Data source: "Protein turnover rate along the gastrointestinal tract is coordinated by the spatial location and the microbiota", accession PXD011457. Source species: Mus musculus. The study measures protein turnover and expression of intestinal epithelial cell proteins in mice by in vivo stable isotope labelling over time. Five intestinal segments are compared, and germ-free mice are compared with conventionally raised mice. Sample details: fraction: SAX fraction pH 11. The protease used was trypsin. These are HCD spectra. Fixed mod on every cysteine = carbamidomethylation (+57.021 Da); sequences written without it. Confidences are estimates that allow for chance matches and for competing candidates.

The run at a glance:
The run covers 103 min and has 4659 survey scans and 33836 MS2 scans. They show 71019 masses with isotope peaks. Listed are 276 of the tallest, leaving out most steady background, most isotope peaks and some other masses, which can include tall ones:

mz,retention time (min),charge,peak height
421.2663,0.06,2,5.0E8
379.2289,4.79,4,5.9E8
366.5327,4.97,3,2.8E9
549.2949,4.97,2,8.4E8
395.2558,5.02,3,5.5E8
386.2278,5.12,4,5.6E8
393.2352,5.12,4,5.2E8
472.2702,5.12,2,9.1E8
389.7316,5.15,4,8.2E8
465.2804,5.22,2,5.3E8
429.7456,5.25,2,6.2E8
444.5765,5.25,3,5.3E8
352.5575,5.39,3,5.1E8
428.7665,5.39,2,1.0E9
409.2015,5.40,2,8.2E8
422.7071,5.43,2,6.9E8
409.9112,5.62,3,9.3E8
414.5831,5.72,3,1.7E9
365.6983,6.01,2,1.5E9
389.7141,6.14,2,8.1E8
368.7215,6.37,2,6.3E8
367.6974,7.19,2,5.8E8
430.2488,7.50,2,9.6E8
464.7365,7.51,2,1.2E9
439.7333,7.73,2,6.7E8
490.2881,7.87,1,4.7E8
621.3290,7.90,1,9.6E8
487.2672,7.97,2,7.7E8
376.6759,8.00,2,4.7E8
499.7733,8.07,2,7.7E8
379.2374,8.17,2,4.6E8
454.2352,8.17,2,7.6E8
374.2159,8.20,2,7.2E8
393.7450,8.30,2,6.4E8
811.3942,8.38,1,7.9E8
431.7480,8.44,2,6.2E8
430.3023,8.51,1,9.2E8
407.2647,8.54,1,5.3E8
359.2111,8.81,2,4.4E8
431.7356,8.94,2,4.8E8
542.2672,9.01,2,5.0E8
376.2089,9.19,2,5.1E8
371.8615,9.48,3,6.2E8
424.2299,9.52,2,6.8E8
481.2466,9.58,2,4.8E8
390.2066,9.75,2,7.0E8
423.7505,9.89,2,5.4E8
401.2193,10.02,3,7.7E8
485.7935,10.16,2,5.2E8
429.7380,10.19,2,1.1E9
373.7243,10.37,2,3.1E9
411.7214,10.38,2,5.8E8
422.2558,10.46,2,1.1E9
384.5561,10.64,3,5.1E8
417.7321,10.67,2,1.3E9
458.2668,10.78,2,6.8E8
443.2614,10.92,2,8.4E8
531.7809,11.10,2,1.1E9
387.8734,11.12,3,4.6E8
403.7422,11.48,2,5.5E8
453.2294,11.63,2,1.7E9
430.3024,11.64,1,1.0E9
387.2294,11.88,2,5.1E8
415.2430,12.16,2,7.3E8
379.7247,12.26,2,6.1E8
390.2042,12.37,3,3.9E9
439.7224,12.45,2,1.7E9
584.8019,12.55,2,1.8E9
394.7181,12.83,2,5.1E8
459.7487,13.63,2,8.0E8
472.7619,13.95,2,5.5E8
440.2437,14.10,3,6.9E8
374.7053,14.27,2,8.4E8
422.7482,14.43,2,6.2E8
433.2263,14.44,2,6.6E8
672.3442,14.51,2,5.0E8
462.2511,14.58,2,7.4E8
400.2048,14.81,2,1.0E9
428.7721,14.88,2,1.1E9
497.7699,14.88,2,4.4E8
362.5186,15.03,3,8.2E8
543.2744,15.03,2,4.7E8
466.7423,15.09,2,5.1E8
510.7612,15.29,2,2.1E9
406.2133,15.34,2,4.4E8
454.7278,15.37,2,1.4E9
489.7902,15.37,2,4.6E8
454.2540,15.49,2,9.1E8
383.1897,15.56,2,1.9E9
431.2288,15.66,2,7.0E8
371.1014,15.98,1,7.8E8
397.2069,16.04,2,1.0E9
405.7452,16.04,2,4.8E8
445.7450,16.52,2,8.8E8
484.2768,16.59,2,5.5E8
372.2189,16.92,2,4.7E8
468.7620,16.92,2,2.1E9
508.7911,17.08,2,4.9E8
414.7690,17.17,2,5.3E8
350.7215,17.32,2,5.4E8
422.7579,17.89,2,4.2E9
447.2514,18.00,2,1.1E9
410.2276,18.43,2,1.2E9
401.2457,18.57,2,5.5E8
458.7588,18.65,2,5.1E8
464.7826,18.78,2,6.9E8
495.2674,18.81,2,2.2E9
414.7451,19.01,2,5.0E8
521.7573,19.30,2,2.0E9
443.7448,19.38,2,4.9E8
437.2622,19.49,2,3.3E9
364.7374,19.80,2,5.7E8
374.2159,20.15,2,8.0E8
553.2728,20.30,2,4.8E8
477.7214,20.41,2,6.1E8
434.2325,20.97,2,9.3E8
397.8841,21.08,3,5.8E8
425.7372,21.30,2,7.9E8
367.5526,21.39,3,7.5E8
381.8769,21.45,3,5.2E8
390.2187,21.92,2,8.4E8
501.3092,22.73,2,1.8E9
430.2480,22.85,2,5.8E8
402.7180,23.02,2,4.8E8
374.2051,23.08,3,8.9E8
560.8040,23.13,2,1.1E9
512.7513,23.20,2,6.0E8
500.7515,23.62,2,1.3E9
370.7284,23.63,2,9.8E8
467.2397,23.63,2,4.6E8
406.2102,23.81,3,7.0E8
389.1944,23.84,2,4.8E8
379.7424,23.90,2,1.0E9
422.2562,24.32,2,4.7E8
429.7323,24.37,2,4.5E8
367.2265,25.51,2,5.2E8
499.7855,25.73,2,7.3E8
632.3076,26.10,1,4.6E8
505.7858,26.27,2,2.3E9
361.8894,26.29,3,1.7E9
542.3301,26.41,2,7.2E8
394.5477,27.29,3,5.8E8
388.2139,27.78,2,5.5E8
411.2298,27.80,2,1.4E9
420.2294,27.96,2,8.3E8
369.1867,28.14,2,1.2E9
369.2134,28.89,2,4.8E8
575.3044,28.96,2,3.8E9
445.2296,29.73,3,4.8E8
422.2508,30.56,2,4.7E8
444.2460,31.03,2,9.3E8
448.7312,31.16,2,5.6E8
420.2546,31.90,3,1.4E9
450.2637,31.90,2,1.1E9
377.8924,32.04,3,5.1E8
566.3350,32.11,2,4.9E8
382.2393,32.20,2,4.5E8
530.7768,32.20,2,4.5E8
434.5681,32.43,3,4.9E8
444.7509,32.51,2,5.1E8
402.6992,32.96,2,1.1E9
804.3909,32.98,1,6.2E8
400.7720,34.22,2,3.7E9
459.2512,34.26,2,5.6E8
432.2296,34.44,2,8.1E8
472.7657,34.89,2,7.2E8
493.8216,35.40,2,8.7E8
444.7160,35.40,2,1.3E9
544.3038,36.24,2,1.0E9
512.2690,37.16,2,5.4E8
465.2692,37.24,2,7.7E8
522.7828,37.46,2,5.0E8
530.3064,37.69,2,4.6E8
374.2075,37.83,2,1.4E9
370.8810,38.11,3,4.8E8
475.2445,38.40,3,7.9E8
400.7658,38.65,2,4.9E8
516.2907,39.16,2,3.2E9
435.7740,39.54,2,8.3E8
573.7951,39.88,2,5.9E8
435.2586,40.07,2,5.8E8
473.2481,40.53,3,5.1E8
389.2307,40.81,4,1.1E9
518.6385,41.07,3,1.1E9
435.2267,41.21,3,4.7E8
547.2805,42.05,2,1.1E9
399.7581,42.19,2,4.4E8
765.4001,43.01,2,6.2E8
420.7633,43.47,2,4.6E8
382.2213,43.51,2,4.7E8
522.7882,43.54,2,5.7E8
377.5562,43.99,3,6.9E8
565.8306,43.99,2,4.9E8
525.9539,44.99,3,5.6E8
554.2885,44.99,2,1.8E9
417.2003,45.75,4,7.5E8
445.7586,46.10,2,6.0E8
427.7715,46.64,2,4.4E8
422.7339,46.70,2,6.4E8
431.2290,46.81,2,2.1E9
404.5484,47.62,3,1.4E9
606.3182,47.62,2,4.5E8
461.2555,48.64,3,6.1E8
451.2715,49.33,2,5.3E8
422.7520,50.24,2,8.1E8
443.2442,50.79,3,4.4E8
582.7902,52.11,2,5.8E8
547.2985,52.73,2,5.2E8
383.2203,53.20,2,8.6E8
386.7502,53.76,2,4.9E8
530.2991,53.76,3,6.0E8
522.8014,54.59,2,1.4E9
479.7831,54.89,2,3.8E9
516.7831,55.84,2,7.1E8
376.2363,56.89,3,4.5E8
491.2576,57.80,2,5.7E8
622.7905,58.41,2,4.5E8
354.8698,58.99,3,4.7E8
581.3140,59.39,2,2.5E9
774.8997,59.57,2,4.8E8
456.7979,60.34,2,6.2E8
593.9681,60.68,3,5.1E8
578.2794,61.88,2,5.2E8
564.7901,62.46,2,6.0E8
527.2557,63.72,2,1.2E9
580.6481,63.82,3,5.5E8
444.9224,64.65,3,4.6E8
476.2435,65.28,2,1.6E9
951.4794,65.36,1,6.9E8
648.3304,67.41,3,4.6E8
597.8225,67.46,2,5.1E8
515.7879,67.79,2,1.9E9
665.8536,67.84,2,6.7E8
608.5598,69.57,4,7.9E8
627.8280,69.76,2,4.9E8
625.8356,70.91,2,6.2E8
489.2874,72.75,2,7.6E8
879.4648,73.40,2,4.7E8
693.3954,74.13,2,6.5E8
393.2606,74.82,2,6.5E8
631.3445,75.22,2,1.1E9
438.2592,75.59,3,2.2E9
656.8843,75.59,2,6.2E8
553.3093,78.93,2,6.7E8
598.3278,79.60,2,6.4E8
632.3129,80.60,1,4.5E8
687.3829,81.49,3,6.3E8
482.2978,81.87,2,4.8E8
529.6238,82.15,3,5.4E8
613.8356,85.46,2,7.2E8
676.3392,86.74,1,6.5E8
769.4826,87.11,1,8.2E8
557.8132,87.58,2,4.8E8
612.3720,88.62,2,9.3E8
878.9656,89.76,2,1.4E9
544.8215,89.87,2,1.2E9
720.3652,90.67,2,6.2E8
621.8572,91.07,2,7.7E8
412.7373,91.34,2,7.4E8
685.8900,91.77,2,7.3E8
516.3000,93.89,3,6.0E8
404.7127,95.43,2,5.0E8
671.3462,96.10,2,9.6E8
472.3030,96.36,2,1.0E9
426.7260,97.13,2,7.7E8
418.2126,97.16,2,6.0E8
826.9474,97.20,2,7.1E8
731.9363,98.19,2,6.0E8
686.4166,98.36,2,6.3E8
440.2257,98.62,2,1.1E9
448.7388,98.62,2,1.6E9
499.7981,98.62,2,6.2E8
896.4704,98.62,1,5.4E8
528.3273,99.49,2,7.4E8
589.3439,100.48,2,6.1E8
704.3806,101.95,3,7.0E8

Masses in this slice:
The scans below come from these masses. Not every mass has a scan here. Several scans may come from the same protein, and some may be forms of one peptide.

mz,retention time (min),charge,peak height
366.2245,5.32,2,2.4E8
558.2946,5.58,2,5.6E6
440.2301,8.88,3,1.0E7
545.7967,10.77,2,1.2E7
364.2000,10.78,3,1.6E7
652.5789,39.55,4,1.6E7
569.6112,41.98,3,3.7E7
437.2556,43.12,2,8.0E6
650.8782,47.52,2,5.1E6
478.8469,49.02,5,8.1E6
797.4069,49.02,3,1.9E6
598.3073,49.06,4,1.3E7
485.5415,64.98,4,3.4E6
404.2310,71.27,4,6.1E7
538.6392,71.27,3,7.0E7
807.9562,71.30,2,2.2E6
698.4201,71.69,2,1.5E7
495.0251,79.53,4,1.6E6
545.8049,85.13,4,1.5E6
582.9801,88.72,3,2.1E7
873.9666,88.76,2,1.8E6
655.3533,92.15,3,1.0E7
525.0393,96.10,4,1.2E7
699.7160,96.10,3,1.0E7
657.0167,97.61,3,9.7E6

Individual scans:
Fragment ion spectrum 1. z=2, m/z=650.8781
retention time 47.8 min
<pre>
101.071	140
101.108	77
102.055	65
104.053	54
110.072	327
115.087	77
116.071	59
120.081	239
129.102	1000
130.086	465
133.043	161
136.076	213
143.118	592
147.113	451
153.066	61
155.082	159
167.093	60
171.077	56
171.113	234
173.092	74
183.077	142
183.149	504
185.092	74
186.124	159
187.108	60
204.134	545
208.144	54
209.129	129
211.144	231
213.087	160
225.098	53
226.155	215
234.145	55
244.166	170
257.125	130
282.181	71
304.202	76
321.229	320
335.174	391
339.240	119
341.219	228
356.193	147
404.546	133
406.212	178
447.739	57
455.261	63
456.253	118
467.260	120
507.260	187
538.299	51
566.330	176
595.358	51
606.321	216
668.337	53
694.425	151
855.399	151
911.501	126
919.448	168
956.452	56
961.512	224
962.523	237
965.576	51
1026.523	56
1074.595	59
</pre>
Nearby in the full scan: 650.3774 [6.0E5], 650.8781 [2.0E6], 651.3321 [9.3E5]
What it could be: none found
Seems to contain ions of: KPIAGQVVTAMGK (2+, m/z 650.38): 147.11 y1; 204.13 y2; 226.16 b2; 335.17 y3; 339.24 b3; 406.21 y4; 507.26 y5; 595.36 b6; 694.43 b7; 961.51 y10; 965.58 b10; 1074.60 y11

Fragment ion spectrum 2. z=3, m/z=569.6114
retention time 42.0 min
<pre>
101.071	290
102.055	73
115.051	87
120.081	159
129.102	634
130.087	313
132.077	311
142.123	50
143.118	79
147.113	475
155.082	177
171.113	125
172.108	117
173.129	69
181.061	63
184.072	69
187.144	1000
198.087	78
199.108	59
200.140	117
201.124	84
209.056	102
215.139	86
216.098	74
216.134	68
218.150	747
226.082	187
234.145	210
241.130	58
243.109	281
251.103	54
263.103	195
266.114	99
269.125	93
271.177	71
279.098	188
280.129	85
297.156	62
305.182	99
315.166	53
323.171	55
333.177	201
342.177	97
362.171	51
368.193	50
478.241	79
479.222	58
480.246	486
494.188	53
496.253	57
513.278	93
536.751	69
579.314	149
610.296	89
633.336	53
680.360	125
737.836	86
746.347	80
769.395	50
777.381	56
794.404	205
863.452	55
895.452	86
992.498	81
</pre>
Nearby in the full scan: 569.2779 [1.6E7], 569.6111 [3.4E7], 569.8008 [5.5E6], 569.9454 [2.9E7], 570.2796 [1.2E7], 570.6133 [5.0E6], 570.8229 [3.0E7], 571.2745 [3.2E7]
What it could be: {"TLQQLRQDCEEASK at M+1": "80%"}
From: Cingulin (Cgn, P59242), if the peptide is right
What each peak is: 101.07 Q immonium; 102.06 E immonium; 129.10 y1-H2O; 130.09 y1-NH3; 147.11 y1; 187.14 a2; 215.14 b2; 216.13 y2-H2O; 234.15 y2; 305.18 y3; 513.28 internal LRQD; 737.84 y12-NH3++; 746.35 y12++

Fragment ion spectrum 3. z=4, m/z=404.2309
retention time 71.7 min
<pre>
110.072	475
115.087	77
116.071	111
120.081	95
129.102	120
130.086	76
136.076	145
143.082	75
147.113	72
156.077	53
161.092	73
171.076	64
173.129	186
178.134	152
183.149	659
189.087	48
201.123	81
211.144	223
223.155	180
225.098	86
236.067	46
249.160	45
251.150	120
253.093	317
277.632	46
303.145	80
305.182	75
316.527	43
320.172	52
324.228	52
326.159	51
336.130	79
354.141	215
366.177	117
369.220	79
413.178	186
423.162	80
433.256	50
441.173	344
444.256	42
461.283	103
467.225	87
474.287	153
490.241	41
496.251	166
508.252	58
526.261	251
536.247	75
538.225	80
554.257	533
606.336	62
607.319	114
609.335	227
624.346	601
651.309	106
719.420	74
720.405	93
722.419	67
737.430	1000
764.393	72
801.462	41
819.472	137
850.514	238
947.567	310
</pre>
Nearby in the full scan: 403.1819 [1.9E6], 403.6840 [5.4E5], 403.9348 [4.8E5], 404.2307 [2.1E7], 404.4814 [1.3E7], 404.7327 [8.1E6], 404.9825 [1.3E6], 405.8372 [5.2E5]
What it could be: {"IYGLTKATVIEMFK": "60%"}
From: Predicted gene, OTTMUSG00000010328 (Pramel26, Q66JS9), if the peptide is right
What each peak is: 120.08 F immonium; 129.10 y1-H2O; 130.09 y1-NH3; 136.08 Y immonium; 147.11 y1; 249.16 a2; 277.63 y4++; 474.29 b9++; 536.25 y4-H2O; 554.26 y4; 947.57 b9

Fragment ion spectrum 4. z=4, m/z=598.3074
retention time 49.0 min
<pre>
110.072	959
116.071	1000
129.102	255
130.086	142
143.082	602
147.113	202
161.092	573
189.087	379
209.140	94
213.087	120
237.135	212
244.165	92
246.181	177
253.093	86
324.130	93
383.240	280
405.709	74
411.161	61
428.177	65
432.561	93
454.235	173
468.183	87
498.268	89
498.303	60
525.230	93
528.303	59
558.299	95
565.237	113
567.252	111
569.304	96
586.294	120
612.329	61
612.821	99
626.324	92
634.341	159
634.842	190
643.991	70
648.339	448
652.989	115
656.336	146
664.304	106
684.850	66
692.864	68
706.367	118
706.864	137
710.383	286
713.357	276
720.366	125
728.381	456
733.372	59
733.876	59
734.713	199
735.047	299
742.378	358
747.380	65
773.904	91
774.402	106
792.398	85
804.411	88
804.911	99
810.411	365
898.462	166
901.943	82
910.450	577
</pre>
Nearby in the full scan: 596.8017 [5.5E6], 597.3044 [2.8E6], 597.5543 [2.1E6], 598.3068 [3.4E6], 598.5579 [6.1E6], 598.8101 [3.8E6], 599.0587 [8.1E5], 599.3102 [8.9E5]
What it could be: {"STPDLLRDQRETAPPGSADHVK": "99%"}
From: Cingulin (Cgn, P59242)
What each peak is: 110.07 H immonium; 129.10 y1-H2O; 130.09 y1-NH3; 147.11 y1; 161.09 a2; 189.09 b2; 209.14 internal HV-CO; 213.09 internal PD; 237.14 internal HV; 246.18 y2; 253.09 internal DH; 324.13 internal ADH; 383.24 y3; 405.71 y8++; 411.16 internal SADH; 428.18 internal PGSAD; 454.24 y9++; 498.27 y4; 498.30 internal DLLR; 525.23 internal PPGSAD; 565.24 internal PGSADH; 569.30 y5; 626.32 y17+++; 656.34 y6; 706.86 b12++; 710.38 internal PDLLRD; 713.36 y7; 733.37 b13-H2O++; 733.88 b13-H2O++ 13C; 734.71 y20+++; 735.05 y20+++ 13C; 742.38 b13++; 792.40 y8-H2O; 810.41 y8; 898.46 b8

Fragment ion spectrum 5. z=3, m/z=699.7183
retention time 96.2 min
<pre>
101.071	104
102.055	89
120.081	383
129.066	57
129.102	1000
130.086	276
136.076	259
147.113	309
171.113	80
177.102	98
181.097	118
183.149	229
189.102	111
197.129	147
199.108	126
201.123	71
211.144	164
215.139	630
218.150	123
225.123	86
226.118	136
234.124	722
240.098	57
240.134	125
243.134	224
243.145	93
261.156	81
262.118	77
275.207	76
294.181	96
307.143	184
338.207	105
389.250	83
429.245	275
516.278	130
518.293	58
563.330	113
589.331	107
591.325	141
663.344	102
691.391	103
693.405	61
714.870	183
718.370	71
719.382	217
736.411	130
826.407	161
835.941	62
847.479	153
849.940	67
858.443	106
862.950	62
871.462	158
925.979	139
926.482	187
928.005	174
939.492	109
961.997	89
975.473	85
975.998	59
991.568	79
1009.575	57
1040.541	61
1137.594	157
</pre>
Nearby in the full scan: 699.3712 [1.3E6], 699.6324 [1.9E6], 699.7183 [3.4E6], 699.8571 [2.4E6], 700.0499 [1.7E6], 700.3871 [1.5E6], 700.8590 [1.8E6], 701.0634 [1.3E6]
What it could be: {"ELLAQRLQGLEQEAENKK": "99%"}
From: Cingulin (Cgn, P59242)
What each peak is: 101.07 Q immonium; 102.06 a1; 129.10 y1-H2O; 130.09 y1-NH3; 147.11 y1; 215.14 a2; 225.12 b2-H2O; 243.13 b2; 275.21 y2; 338.21 b3-H2O; 389.25 y3; 518.29 y4; 589.33 y5; 693.41 b6-H2O; 718.37 y6; 835.94 y14++; 862.95 y15-NH3++; 871.46 y15++; 928.01 y16++; 975.47 y8; 991.57 b9-H2O; 1009.58 b9

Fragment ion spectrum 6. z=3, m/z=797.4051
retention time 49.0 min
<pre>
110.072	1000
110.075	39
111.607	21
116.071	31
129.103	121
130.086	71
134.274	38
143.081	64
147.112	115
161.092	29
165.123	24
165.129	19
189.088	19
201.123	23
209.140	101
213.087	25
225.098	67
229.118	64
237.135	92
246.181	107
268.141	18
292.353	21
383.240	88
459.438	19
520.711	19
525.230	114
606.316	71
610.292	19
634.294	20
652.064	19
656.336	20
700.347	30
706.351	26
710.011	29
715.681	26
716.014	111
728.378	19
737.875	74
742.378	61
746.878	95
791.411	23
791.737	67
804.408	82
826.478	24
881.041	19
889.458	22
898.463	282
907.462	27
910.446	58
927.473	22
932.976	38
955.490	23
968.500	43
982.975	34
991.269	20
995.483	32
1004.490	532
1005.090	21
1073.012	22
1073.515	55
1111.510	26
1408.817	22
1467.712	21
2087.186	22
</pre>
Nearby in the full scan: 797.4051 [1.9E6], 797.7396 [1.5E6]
The same neutral mass as scan 4, at another charge and at about the same time. The peaks in common include that scan's b2, b8, b13++, y1, y2, y3 and y6.
What it could be: {"STPDLLRDQRETAPPGSADHVK": "90%"}
From: Cingulin (Cgn, P59242)
What each peak is: 110.07 H immonium; 129.10 y1-H2O; 130.09 y1-NH3; 147.11 y1; 161.09 a2; 189.09 b2; 201.12 internal DL-CO; 209.14 internal HV-CO; 213.09 internal PD; 229.12 internal DL; 237.14 internal HV; 246.18 y2; 383.24 y3; 525.23 internal PPGSAD; 656.34 y6; 737.88 y14-H2O++; 742.38 b13++; 746.88 y14++; 791.74 parent-NH3+++; 889.46 y9-H2O; 898.46 b8; 907.46 y9; 995.48 b19-H2O++; 1004.49 b19++; 1073.01 b20++; 1073.52 b20++ 13C

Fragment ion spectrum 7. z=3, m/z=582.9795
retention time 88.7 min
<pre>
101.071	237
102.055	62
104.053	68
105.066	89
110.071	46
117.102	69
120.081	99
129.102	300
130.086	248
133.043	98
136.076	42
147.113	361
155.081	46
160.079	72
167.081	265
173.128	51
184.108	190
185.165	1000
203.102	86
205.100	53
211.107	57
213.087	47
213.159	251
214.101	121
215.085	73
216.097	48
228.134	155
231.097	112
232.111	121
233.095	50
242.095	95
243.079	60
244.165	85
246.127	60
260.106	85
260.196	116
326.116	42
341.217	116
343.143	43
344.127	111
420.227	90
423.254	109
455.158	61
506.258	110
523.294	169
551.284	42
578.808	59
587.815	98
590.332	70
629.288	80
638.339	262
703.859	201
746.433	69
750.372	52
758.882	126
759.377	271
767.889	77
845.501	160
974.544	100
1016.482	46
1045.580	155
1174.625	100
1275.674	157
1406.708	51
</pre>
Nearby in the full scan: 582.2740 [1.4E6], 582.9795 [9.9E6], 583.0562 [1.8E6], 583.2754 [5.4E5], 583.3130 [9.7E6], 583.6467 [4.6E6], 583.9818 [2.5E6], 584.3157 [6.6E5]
What it could be: {"IVQMTEAEVRGLCIK": "99%"}
From: Serine/threonine-protein phosphatase PP1-beta catalytic subunit (Ppp1cb, P62141)
What each peak is: 101.07 Q immonium; 102.06 E immonium; 104.05 M immonium; 129.10 y1-H2O; 130.09 y1-NH3; 133.04 C(cam) immonium; 147.11 y1; 185.17 a2; 203.10 internal TE-CO; 205.10 internal MT-CO; 213.09 internal TE-H2O; 213.16 b2; 215.09 internal MT-H2O; 228.13 internal VQ; 231.10 internal TE; 232.11 internal QM-CO; 233.10 internal MT; 260.11 internal QM; 260.20 y2; 341.22 b3; 420.23 y3; 423.25 y7++; 523.29 y9++; 578.81 y10-H2O++; 587.82 y10++; 590.33 y5; 638.34 y11++; 703.86 y12++; 746.43 y6; 758.88 y13-H2O++; 759.38 y13-NH3++; 767.89 y13++; 845.50 y7; 974.54 y8; 1045.58 y9; 1174.63 y10; 1275.67 y11; 1406.71 y12

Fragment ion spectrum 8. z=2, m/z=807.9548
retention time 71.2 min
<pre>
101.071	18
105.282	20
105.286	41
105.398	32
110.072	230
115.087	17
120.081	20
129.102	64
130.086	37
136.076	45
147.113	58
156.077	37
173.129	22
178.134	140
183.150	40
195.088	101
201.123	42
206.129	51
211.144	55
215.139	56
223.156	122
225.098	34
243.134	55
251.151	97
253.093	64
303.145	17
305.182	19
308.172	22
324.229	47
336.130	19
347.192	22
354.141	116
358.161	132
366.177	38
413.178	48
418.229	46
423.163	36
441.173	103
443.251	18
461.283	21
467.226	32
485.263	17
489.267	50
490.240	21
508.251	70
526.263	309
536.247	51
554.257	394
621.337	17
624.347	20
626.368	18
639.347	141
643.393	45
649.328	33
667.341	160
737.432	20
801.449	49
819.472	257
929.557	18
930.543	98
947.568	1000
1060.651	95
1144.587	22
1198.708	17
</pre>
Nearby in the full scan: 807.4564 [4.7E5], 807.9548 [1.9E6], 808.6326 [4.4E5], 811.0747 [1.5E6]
What it could be: unassigned

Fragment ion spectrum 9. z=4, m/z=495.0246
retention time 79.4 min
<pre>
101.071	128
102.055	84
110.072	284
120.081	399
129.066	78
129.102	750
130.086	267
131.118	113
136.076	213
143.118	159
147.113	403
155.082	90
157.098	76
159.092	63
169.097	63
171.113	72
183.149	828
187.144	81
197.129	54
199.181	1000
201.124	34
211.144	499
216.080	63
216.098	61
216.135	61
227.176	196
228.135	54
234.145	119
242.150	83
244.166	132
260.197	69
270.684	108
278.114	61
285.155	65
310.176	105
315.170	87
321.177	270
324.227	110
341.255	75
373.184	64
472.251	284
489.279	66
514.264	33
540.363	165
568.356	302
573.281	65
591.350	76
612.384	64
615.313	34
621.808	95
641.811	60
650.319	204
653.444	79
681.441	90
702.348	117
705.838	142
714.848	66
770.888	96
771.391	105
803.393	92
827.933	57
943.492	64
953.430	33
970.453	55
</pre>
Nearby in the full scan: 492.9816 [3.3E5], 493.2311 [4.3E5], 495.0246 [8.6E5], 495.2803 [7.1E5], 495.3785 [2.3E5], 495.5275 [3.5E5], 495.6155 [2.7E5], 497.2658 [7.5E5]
What it could be: {"LIPLLQGPSDTRDLHSSK": "99%"}
From: Intermembrane lipid transfer protein VPS13B (Vps13b, Q80TY5)
What each peak is: 101.07 Q immonium; 110.07 H immonium; 129.10 y1-H2O; 130.09 y1-NH3; 147.11 y1; 199.18 a2; 216.14 y2-H2O; 227.18 b2; 234.15 y2; 315.17 y8+++; 321.18 y3; 324.23 b3; 373.18 internal DTR; 472.25 y8++; 514.26 y14+++; 573.28 y10++; 621.81 y11++; 641.81 y12-NH3++; 650.32 y12++; 705.84 y13-NH3++; 770.89 y14++; 771.39 y14++ 13C; 943.49 y8
Probably mixed in: LARGGILTSTGFYK (3+, m/z 495.28): 310.18 y2; 568.36 b6; 615.31 y5; 681.44 b7; 702.35 y6; 803.39 y7

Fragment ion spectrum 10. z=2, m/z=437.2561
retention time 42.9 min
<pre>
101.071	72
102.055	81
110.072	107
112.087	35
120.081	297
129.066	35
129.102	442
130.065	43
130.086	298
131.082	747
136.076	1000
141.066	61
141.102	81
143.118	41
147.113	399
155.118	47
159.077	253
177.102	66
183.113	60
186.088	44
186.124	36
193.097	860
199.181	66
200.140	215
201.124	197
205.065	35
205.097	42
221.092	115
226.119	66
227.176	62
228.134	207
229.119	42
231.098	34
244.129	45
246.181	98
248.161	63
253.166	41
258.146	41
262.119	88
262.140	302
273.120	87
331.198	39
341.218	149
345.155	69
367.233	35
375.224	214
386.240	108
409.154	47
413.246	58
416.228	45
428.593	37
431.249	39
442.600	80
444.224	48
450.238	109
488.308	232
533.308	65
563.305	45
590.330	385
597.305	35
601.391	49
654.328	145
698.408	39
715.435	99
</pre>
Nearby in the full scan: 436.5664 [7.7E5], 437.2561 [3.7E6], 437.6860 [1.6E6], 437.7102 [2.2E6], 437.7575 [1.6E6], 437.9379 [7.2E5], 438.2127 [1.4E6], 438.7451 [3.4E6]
What it could be: {"SANILLDK": "99%"}
From: Interleukin-1 receptor-associated kinase 4 (Irak4, Q8R4K2)
What each peak is: 129.10 y1-H2O; 130.09 y1-NH3; 131.08 a2; 141.07 b2-H2O; 147.11 y1; 159.08 b2; 244.13 y2-H2O; 262.14 y2; 273.12 b3; 341.22 internal NIL; 375.22 y3; 488.31 y4; 601.39 y5; 698.41 y6-NH3; 715.44 y6

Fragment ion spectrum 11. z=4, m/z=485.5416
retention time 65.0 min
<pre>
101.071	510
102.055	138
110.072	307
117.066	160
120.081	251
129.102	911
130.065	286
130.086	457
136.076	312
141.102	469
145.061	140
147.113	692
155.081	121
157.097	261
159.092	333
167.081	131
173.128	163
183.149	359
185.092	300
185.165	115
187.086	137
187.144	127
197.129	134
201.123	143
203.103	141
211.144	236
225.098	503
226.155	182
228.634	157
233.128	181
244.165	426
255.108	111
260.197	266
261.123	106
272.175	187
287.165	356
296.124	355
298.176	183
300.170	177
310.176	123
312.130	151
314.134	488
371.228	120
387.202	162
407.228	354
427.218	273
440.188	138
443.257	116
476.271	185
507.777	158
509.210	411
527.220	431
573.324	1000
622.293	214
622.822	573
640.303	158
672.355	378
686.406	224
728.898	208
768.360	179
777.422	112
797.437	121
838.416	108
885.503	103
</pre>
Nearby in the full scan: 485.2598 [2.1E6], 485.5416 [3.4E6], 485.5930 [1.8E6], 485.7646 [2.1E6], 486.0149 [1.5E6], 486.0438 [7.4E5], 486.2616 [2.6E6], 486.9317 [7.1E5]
What it could be: unidentified

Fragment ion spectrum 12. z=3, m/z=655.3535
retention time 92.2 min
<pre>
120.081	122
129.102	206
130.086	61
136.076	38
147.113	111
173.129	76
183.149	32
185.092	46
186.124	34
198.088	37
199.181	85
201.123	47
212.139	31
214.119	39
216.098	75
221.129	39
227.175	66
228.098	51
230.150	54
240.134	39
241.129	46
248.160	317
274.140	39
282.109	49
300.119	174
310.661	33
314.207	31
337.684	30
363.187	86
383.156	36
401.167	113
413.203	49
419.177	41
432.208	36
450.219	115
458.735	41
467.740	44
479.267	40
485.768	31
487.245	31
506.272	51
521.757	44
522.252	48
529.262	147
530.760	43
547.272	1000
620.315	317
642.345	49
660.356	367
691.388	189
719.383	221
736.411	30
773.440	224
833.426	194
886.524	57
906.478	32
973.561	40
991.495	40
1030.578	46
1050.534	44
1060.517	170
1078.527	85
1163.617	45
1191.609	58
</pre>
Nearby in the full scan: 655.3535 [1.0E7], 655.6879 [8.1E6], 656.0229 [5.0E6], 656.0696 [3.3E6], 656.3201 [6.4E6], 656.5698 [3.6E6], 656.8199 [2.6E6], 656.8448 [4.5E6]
What it could be: {"TRTFNVNTGSLLLPSDTK": "99%"}
From: X-ray repair cross-complementing protein 6 (Xrcc6, P23475)
What each peak is: 120.08 F immonium; 129.10 y1-H2O; 130.09 y1-NH3; 147.11 y1; 173.13 internal SL-CO; 185.09 internal PS; 186.12 internal NV-CO; 198.09 internal NT-H2O; 199.18 internal LL-CO; 201.12 internal SL; 214.12 internal NV; 216.10 internal NT; 227.18 internal LL; 230.15 y2-H2O; 241.13 b2-NH3; 248.16 y2; 274.14 y5++; 282.11 internal PSD-H2O; 300.12 internal PSD; 310.66 b5++; 314.21 internal SLL; 363.19 y3; 401.17 internal PSDT; 413.20 internal LPSD; 432.21 y4-H2O; 450.22 y4; 458.74 b8-H2O++; 467.74 b8++; 487.25 b9-H2O++; 506.27 b4; 529.26 y5-H2O; 530.76 b10-H2O++; 547.27 y5; 620.32 b5; 642.35 y6-H2O; 660.36 y6; 691.39 a6; 719.38 b6; 773.44 y7; 833.43 b7; 886.52 y8; 973.56 y9; 991.50 b9; 1030.58 y10; 1050.53 a10; 1060.52 b10-H2O; 1078.53 b10; 1163.62 a11; 1191.61 b11

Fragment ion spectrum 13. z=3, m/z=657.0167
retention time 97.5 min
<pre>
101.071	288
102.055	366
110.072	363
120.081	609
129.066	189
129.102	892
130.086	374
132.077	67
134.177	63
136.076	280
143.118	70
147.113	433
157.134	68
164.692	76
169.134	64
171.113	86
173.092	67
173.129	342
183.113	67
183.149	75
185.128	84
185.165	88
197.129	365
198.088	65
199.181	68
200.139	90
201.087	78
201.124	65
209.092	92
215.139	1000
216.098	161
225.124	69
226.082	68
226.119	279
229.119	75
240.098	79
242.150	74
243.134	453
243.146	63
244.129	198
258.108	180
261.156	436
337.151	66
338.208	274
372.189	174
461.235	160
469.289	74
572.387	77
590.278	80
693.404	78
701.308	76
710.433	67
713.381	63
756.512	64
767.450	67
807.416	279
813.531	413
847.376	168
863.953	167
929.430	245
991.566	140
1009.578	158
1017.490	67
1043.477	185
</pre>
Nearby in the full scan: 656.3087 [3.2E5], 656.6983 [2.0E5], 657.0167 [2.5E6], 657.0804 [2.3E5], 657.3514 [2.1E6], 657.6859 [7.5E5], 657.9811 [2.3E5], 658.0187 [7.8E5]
Compared with scan 5, the neutral mass is about 128.10 Da lighter. Recurring here: that scan's b2, b9 and y1. Moved by the same mass, divided by the ion's charge: scan 5's y5 to 461.24 (y4 here), y6 to 590.28 (y5 here), y8 to 847.38 (y7 here), y15++ to 807.42 (y14++ here), y16++ to 863.95 (y15++ here).
What it could be: {"ELLAQRLQGLEQEAENK": "99%"}
From: Cingulin (Cgn, P59242)
What each peak is: 101.07 Q immonium; 102.06 a1; 129.10 y1-H2O; 130.09 y1-NH3; 143.12 internal GL-CO; 147.11 y1; 157.13 internal LA-CO; 171.11 internal GL; 173.09 internal EA-CO; 185.13 internal LA; 201.09 internal EA; 215.14 a2; 225.12 b2-H2O; 240.10 internal EQ-H2O; 242.15 internal LQ; 243.13 b2; 243.15 y2-H2O; 244.13 y2-NH3; 258.11 internal EQ; 261.16 y2; 338.21 b3-H2O; 372.19 y3-H2O; 461.24 y4; 469.29 internal LAQR; 590.28 y5; 693.40 b6-H2O; 701.31 y6-NH3; 807.42 y14++; 847.38 y7; 863.95 y15++; 991.57 b9-H2O; 1009.58 b9; 1017.49 y9

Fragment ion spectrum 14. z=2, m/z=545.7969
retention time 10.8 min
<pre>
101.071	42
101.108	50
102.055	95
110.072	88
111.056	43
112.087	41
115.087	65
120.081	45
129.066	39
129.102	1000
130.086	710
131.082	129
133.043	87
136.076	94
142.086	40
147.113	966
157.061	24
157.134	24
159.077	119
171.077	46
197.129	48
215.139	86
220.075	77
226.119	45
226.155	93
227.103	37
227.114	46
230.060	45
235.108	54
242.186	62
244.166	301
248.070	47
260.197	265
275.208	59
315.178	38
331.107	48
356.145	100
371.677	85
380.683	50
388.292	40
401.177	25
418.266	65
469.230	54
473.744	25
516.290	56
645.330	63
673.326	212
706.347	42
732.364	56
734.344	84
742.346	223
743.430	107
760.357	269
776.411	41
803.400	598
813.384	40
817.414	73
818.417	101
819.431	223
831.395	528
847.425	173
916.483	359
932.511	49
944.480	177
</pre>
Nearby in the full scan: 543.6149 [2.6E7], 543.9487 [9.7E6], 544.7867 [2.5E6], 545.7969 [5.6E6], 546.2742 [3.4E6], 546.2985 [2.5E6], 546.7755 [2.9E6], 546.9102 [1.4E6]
What it could be: {"ASRSAAESALK": "99%"}
From: Cingulin (Cgn, P59242)
What each peak is: 101.11 K immonium; 102.06 E immonium; 112.09 R-NH3 immonium; 129.10 y1-H2O; 130.09 y1-NH3; 131.08 a2; 147.11 y1; 159.08 b2; 242.19 y2-H2O; 260.20 y2; 315.18 b3; 371.68 b8-H2O++; 380.68 b8++; 418.27 y4; 645.33 a7; 673.33 b7; 732.36 a8; 742.35 b8-H2O; 760.36 b8; 776.41 y8; 803.40 a9; 813.38 b9-H2O; 831.40 b9; 916.48 a10; 932.51 y9; 944.48 b10

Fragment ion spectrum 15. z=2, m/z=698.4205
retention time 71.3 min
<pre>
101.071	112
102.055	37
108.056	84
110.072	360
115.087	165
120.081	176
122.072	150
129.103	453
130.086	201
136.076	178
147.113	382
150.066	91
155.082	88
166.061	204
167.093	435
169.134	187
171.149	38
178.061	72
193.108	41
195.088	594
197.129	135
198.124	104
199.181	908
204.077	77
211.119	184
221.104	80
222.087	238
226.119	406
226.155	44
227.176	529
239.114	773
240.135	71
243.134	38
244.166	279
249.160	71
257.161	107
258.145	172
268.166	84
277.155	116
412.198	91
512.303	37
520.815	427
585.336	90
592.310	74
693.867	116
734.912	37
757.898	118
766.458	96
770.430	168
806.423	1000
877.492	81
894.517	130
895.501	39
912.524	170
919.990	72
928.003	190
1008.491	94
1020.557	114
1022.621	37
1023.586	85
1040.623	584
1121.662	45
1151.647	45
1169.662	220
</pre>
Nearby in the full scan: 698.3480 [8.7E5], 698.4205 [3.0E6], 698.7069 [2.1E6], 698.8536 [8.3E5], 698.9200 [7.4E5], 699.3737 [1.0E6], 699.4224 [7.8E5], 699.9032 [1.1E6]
What it could be: {"KEKAQLLVNPQK": "90%"}
From: Origin recognition complex subunit 2 (Orc2, Q60862)
What each peak is: 101.07 Q immonium; 102.06 E immonium; 129.10 y1-H2O; 130.09 y1-NH3; 147.11 y1; 240.14 b2-H2O; 257.16 y2-H2O; 258.15 b2; 585.34 b5; 1121.66 b10

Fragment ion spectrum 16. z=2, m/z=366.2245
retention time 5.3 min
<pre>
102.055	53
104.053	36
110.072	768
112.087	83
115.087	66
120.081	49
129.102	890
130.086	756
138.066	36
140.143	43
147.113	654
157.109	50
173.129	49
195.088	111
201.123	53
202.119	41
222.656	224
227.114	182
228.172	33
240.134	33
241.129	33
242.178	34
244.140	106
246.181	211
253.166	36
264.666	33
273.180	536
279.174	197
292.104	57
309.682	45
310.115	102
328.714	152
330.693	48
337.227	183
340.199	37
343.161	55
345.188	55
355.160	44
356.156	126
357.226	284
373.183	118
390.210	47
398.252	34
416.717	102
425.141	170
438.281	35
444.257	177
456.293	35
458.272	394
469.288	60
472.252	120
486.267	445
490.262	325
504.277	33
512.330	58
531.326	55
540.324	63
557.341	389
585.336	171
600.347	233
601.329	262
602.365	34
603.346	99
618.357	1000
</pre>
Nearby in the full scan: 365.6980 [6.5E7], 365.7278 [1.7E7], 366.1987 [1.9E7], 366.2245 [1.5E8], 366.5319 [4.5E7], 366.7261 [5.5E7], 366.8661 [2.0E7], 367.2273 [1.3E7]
What it could be: {"ISGQKAK": "65%"}
From: Tetratricopeptide repeat protein 41 (Ttc41, Q692V3), if the peptide is right
What each peak is: 129.10 y1-H2O; 130.09 y1-NH3; 147.11 y1; 173.13 a2; 201.12 b2; 240.13 b3-H2O; 309.68 y6++; 456.29 y4-H2O; 531.33 y5; 557.34 a6; 585.34 b6; 600.35 y6-H2O; 601.33 y6-NH3; 618.36 y6

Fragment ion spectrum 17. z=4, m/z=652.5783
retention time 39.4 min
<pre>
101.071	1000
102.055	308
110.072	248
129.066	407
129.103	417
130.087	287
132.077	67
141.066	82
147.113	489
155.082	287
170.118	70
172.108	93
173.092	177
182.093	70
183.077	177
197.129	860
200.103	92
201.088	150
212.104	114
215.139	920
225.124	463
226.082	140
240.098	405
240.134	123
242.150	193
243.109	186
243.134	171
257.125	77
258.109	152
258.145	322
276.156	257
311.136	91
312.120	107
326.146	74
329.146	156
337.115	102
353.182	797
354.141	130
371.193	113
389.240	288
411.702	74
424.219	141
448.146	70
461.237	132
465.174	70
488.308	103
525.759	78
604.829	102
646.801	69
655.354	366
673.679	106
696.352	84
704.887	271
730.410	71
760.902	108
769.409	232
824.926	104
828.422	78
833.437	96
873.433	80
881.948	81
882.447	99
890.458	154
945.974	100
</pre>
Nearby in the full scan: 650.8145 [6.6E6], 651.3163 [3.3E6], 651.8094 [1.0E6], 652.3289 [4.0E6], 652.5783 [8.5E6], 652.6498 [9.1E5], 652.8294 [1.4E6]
What it could be: {"ELQAEQQNQEVTGRHQNQVLEK at M+1": "98%"}
From: a variant or close relative of Cingulin (Cgn, P59242)
What each peak is: 101.07 Q immonium; 102.06 a1; 110.07 H immonium; 129.10 y1-H2O; 130.09 y1-NH3; 147.11 y1; 172.11 internal QA-CO; 173.09 internal AE-CO; 183.08 internal AE-H2O; 200.10 internal QA; 201.09 internal AE; 215.14 a2; 225.12 b2-H2O; 240.10 internal EQ-H2O; 242.15 internal LQ; 243.11 internal QN; 243.13 b2; 257.13 internal QQ; 258.11 internal EQ; 258.15 y2-H2O; 276.16 y2; 311.14 internal QAE-H2O; 329.15 internal QAE; 353.18 b3-H2O; 371.19 b3; 389.24 y3; 424.22 b4-H2O; 488.31 y4; 604.83 y10++; 655.35 y11++; 704.89 y12++; 730.41 y6; 760.90 y13-NH3++; 769.41 y13++; 824.93 y14-NH3++; 833.44 y14++; 881.95 y15-NH3++; 882.45 y15-NH3++ 13C; 890.46 y15++; 945.97 y16-NH3++

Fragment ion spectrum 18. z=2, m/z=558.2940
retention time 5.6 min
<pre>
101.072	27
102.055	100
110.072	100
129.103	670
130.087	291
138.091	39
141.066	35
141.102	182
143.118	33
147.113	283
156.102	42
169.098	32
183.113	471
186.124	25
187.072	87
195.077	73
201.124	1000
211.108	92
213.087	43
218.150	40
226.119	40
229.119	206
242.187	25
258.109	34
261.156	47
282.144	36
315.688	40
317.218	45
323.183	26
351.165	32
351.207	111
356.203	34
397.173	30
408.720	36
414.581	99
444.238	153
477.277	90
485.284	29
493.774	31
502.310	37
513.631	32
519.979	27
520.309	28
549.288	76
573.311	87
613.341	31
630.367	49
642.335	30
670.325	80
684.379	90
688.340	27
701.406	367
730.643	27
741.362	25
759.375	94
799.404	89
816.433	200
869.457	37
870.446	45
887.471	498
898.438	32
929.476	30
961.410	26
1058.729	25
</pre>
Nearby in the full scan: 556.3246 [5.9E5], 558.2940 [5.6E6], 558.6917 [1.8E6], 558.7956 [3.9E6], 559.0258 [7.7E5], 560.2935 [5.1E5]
What it could be: {"EVADAQRQAK": "99%"}
From: Cingulin (Cgn, P59242)
What each peak is: 101.07 Q immonium; 102.06 a1; 129.10 y1-H2O; 130.09 y1-NH3; 147.11 y1; 187.07 internal AD; 201.12 a2; 211.11 b2-H2O; 218.15 y2; 229.12 b2; 258.11 internal ADA; 282.14 b3-H2O; 315.69 y5++; 351.21 y6++; 356.20 internal AQR; 397.17 b4-H2O; 408.72 y7++; 444.24 y8++; 485.28 y4-NH3; 493.77 y9++; 502.31 y4; 549.29 parent-H2O++; 613.34 y5-NH3; 630.37 y5; 684.38 y6-NH3; 701.41 y6; 799.40 y7-NH3; 816.43 y7; 869.46 y8-H2O; 870.45 y8-NH3; 887.47 y8; 898.44 b8

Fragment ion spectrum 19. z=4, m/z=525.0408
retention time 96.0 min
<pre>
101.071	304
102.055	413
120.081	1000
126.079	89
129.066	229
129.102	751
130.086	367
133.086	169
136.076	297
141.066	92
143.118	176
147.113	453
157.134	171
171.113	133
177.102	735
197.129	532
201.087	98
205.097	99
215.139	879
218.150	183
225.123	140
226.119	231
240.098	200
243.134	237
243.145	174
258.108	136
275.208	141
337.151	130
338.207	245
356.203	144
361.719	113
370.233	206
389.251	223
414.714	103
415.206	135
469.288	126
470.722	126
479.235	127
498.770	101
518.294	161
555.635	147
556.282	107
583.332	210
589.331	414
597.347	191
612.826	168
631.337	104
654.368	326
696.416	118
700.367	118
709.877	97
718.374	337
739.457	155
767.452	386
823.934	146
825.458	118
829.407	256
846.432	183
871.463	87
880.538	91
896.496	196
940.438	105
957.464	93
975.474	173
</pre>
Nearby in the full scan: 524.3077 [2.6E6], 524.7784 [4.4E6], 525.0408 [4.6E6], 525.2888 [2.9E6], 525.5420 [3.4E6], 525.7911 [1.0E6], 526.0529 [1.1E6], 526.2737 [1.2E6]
Same neutral mass as scan 5, at another charge and at about the same time. Recurring here: scan 5's y1, y2, y3, y4, y5, y6, y8 and y15++.
What it could be: {"ELLAQRLQGLEQEAENKK": "99%"}
From: Cingulin (Cgn, P59242)
What each peak is: 101.07 Q immonium; 102.06 a1; 129.10 y1-H2O; 130.09 y1-NH3; 147.11 y1; 215.14 a2; 225.12 b2-H2O; 243.13 b2; 275.21 y2; 338.21 b3-H2O; 356.20 internal AQR; 389.25 y3; 414.71 y7-H2O++; 415.21 y7-NH3++; 469.29 internal LAQR; 479.24 y8-H2O++; 518.29 y4; 589.33 y5; 700.37 y6-H2O; 718.37 y6; 829.41 y7-NH3; 846.43 y7; 871.46 y15++; 957.46 y8-H2O; 975.47 y8

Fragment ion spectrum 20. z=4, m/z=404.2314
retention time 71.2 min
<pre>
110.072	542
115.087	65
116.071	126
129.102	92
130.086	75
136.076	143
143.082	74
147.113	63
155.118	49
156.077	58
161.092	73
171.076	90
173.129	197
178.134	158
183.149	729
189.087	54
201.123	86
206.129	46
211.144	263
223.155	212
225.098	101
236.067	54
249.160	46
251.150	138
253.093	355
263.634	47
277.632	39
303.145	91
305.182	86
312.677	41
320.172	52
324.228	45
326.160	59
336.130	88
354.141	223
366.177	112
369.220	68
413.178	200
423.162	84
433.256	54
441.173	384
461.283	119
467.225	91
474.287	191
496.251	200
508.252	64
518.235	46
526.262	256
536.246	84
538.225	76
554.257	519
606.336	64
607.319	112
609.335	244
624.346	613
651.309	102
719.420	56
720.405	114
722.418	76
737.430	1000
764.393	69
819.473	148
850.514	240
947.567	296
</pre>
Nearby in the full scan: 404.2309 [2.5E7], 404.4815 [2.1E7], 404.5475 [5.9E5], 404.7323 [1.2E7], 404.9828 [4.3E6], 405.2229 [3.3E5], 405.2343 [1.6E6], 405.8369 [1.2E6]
What it could be: {"IYGLTKATVIEMFK": "60%"}
From: Predicted gene, OTTMUSG00000010328 (Pramel26, Q66JS9), if the peptide is right
What each peak is: 129.10 y1-H2O; 130.09 y1-NH3; 136.08 Y immonium; 147.11 y1; 249.16 a2; 277.63 y4++; 474.29 b9++; 536.25 y4-H2O; 554.26 y4; 947.57 b9

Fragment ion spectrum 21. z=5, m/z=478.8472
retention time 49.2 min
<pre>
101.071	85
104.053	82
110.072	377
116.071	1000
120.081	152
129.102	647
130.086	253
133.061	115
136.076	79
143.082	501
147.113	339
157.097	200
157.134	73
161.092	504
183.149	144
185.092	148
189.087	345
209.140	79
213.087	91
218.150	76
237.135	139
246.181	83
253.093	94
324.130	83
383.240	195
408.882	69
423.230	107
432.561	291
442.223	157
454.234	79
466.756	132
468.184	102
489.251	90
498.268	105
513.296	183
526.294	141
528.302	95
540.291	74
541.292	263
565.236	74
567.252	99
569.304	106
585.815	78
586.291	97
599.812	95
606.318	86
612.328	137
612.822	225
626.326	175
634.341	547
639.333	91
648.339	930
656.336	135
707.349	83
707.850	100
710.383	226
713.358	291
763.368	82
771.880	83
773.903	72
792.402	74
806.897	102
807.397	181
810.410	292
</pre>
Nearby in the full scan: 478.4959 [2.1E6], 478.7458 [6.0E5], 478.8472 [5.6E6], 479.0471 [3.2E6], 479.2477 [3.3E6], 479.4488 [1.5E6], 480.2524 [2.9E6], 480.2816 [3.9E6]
Same neutral mass as scan 4, at another charge and at about the same time. The peaks in common include that scan's y3, y4, y5, y6, y7, y8, y9++ and y17+++.
What it could be: {"STPDLLRDQRETAPPGSADHVK": "99%"}
From: Cingulin (Cgn, P59242)
What each peak is: 101.07 Q immonium; 110.07 H immonium; 129.10 y1-H2O; 130.09 y1-NH3; 147.11 y1; 161.09 a2; 189.09 b2; 246.18 y2; 324.13 internal ADH; 383.24 y3; 454.23 y9++; 498.27 y4; 565.24 internal PGSADH; 569.30 y5; 626.33 y17+++; 656.34 y6; 710.38 internal PDLLRD; 713.36 y7; 792.40 y8-H2O; 810.41 y8

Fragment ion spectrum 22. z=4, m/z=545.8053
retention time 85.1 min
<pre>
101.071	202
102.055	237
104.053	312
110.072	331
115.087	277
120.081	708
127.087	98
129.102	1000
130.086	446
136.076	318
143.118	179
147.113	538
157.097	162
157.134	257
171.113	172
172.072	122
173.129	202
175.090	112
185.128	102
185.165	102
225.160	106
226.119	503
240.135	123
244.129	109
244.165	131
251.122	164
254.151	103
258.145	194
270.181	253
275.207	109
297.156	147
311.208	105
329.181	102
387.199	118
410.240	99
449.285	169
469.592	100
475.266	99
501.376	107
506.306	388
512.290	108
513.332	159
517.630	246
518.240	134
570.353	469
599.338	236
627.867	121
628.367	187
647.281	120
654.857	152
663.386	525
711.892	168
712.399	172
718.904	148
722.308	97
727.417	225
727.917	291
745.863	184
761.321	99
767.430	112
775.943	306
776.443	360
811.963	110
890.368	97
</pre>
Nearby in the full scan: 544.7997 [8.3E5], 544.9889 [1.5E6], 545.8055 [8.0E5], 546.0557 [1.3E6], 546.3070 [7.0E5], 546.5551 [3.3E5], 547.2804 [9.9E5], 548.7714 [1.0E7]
What it could be: {"VGSIAMAPQADNPLGRSVLRK": "90%"}
From: Intermembrane lipid transfer protein VPS13B (Vps13b, Q80TY5)
What each peak is: 101.07 Q immonium; 104.05 M immonium; 129.10 a2; 130.09 y1-NH3; 147.11 y1; 157.10 b2; 226.12 b3-H2O; 240.14 internal GSI-H2O; 244.13 b3; 258.15 internal GSI; 297.16 internal APQ; 329.18 internal GSIA; 410.24 b5-H2O; 513.33 y9++; 517.63 y14+++; 570.35 y10++; 627.87 y11++; 628.37 y11++ 13C; 663.39 y12++; 718.90 y13-NH3++; 727.42 y13++; 727.92 y13++ 13C; 767.43 y14-NH3++; 775.94 y14++; 776.44 y14++ 13C

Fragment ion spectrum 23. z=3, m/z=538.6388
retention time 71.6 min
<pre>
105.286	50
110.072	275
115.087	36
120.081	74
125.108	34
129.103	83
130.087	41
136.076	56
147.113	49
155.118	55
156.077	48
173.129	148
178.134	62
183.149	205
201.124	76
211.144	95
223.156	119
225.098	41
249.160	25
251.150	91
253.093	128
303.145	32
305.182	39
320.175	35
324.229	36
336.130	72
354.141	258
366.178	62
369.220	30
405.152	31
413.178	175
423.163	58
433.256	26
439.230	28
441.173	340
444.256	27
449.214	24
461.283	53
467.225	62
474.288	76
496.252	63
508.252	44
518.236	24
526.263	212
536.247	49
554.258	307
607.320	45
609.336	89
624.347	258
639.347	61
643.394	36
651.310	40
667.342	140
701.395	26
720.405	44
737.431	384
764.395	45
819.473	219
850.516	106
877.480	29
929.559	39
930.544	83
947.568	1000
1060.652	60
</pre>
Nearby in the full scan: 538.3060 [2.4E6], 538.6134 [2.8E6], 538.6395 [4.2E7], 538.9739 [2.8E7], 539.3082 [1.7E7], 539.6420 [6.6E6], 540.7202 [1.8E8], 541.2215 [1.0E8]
What it could be: {"VWYGRTIIRSAYK at M+1": "75%"}
What each peak is: 129.10 y1-H2O; 130.09 y1-NH3; 136.08 Y immonium; 147.11 y1; 369.22 y6++; 449.21 b3; 607.32 y5-NH3; 624.35 y5; 720.41 y6-NH3; 737.43 y6; 850.52 y7

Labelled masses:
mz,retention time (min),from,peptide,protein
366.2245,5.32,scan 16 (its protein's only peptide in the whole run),ISGQKAK (uncertain),"Ttc41, if the peptide is right (rests on one peptide)"
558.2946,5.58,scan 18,EVADAQRQAK,Cgn
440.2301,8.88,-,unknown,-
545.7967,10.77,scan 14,ASRSAAESALK,Cgn
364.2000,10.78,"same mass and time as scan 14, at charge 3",ASRSAAESALK,Cgn
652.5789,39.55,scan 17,ELQAEQQNQEVTGRHQNQVLEK at M+1,a variant or close relative of Cgn
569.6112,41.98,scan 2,TLQQLRQDCEEASK at M+1 (uncertain),"Cgn, if the peptide is right"
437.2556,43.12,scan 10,SANILLDK,Irak4
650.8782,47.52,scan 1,unknown,-
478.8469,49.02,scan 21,STPDLLRDQRETAPPGSADHVK,Cgn
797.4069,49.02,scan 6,STPDLLRDQRETAPPGSADHVK,Cgn
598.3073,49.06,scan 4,STPDLLRDQRETAPPGSADHVK,Cgn
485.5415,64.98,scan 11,unknown,-
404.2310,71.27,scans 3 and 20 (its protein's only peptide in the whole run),IYGLTKATVIEMFK (uncertain),"Pramel26, if the peptide is right (rests on one peptide)"
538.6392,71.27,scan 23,VWYGRTIIRSAYK at M+1 (uncertain),-
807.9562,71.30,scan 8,unknown,-
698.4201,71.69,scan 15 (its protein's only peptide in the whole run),KEKAQLLVNPQK,Orc2 (rests on one peptide)
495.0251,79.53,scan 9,LIPLLQGPSDTRDLHSSK,Vps13b
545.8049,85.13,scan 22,VGSIAMAPQADNPLGRSVLRK,Vps13b
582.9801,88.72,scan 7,IVQMTEAEVRGLCIK,Ppp1cb
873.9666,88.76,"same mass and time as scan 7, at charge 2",IVQMTEAEVRGLCIK,Ppp1cb
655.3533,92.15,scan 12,TRTFNVNTGSLLLPSDTK,Xrcc6
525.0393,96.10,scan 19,ELLAQRLQGLEQEAENKK,Cgn
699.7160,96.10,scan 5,ELLAQRLQGLEQEAENKK,Cgn
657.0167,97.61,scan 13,ELLAQRLQGLEQEAENK,Cgn

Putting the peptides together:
- Scans 4, 5, 6, 13, 14, 17, 18, 19 and 21: 6 peptides of Cingulin (Cgn, P59242) or of its close relatives. Scan 2 may belong here too.
- Scans 9 and 22: 2 peptides of Intermembrane lipid transfer protein VPS13B (Vps13b, Q80TY5). These scans cover residues 890-907 and 1557-1577 of its 3993 residues.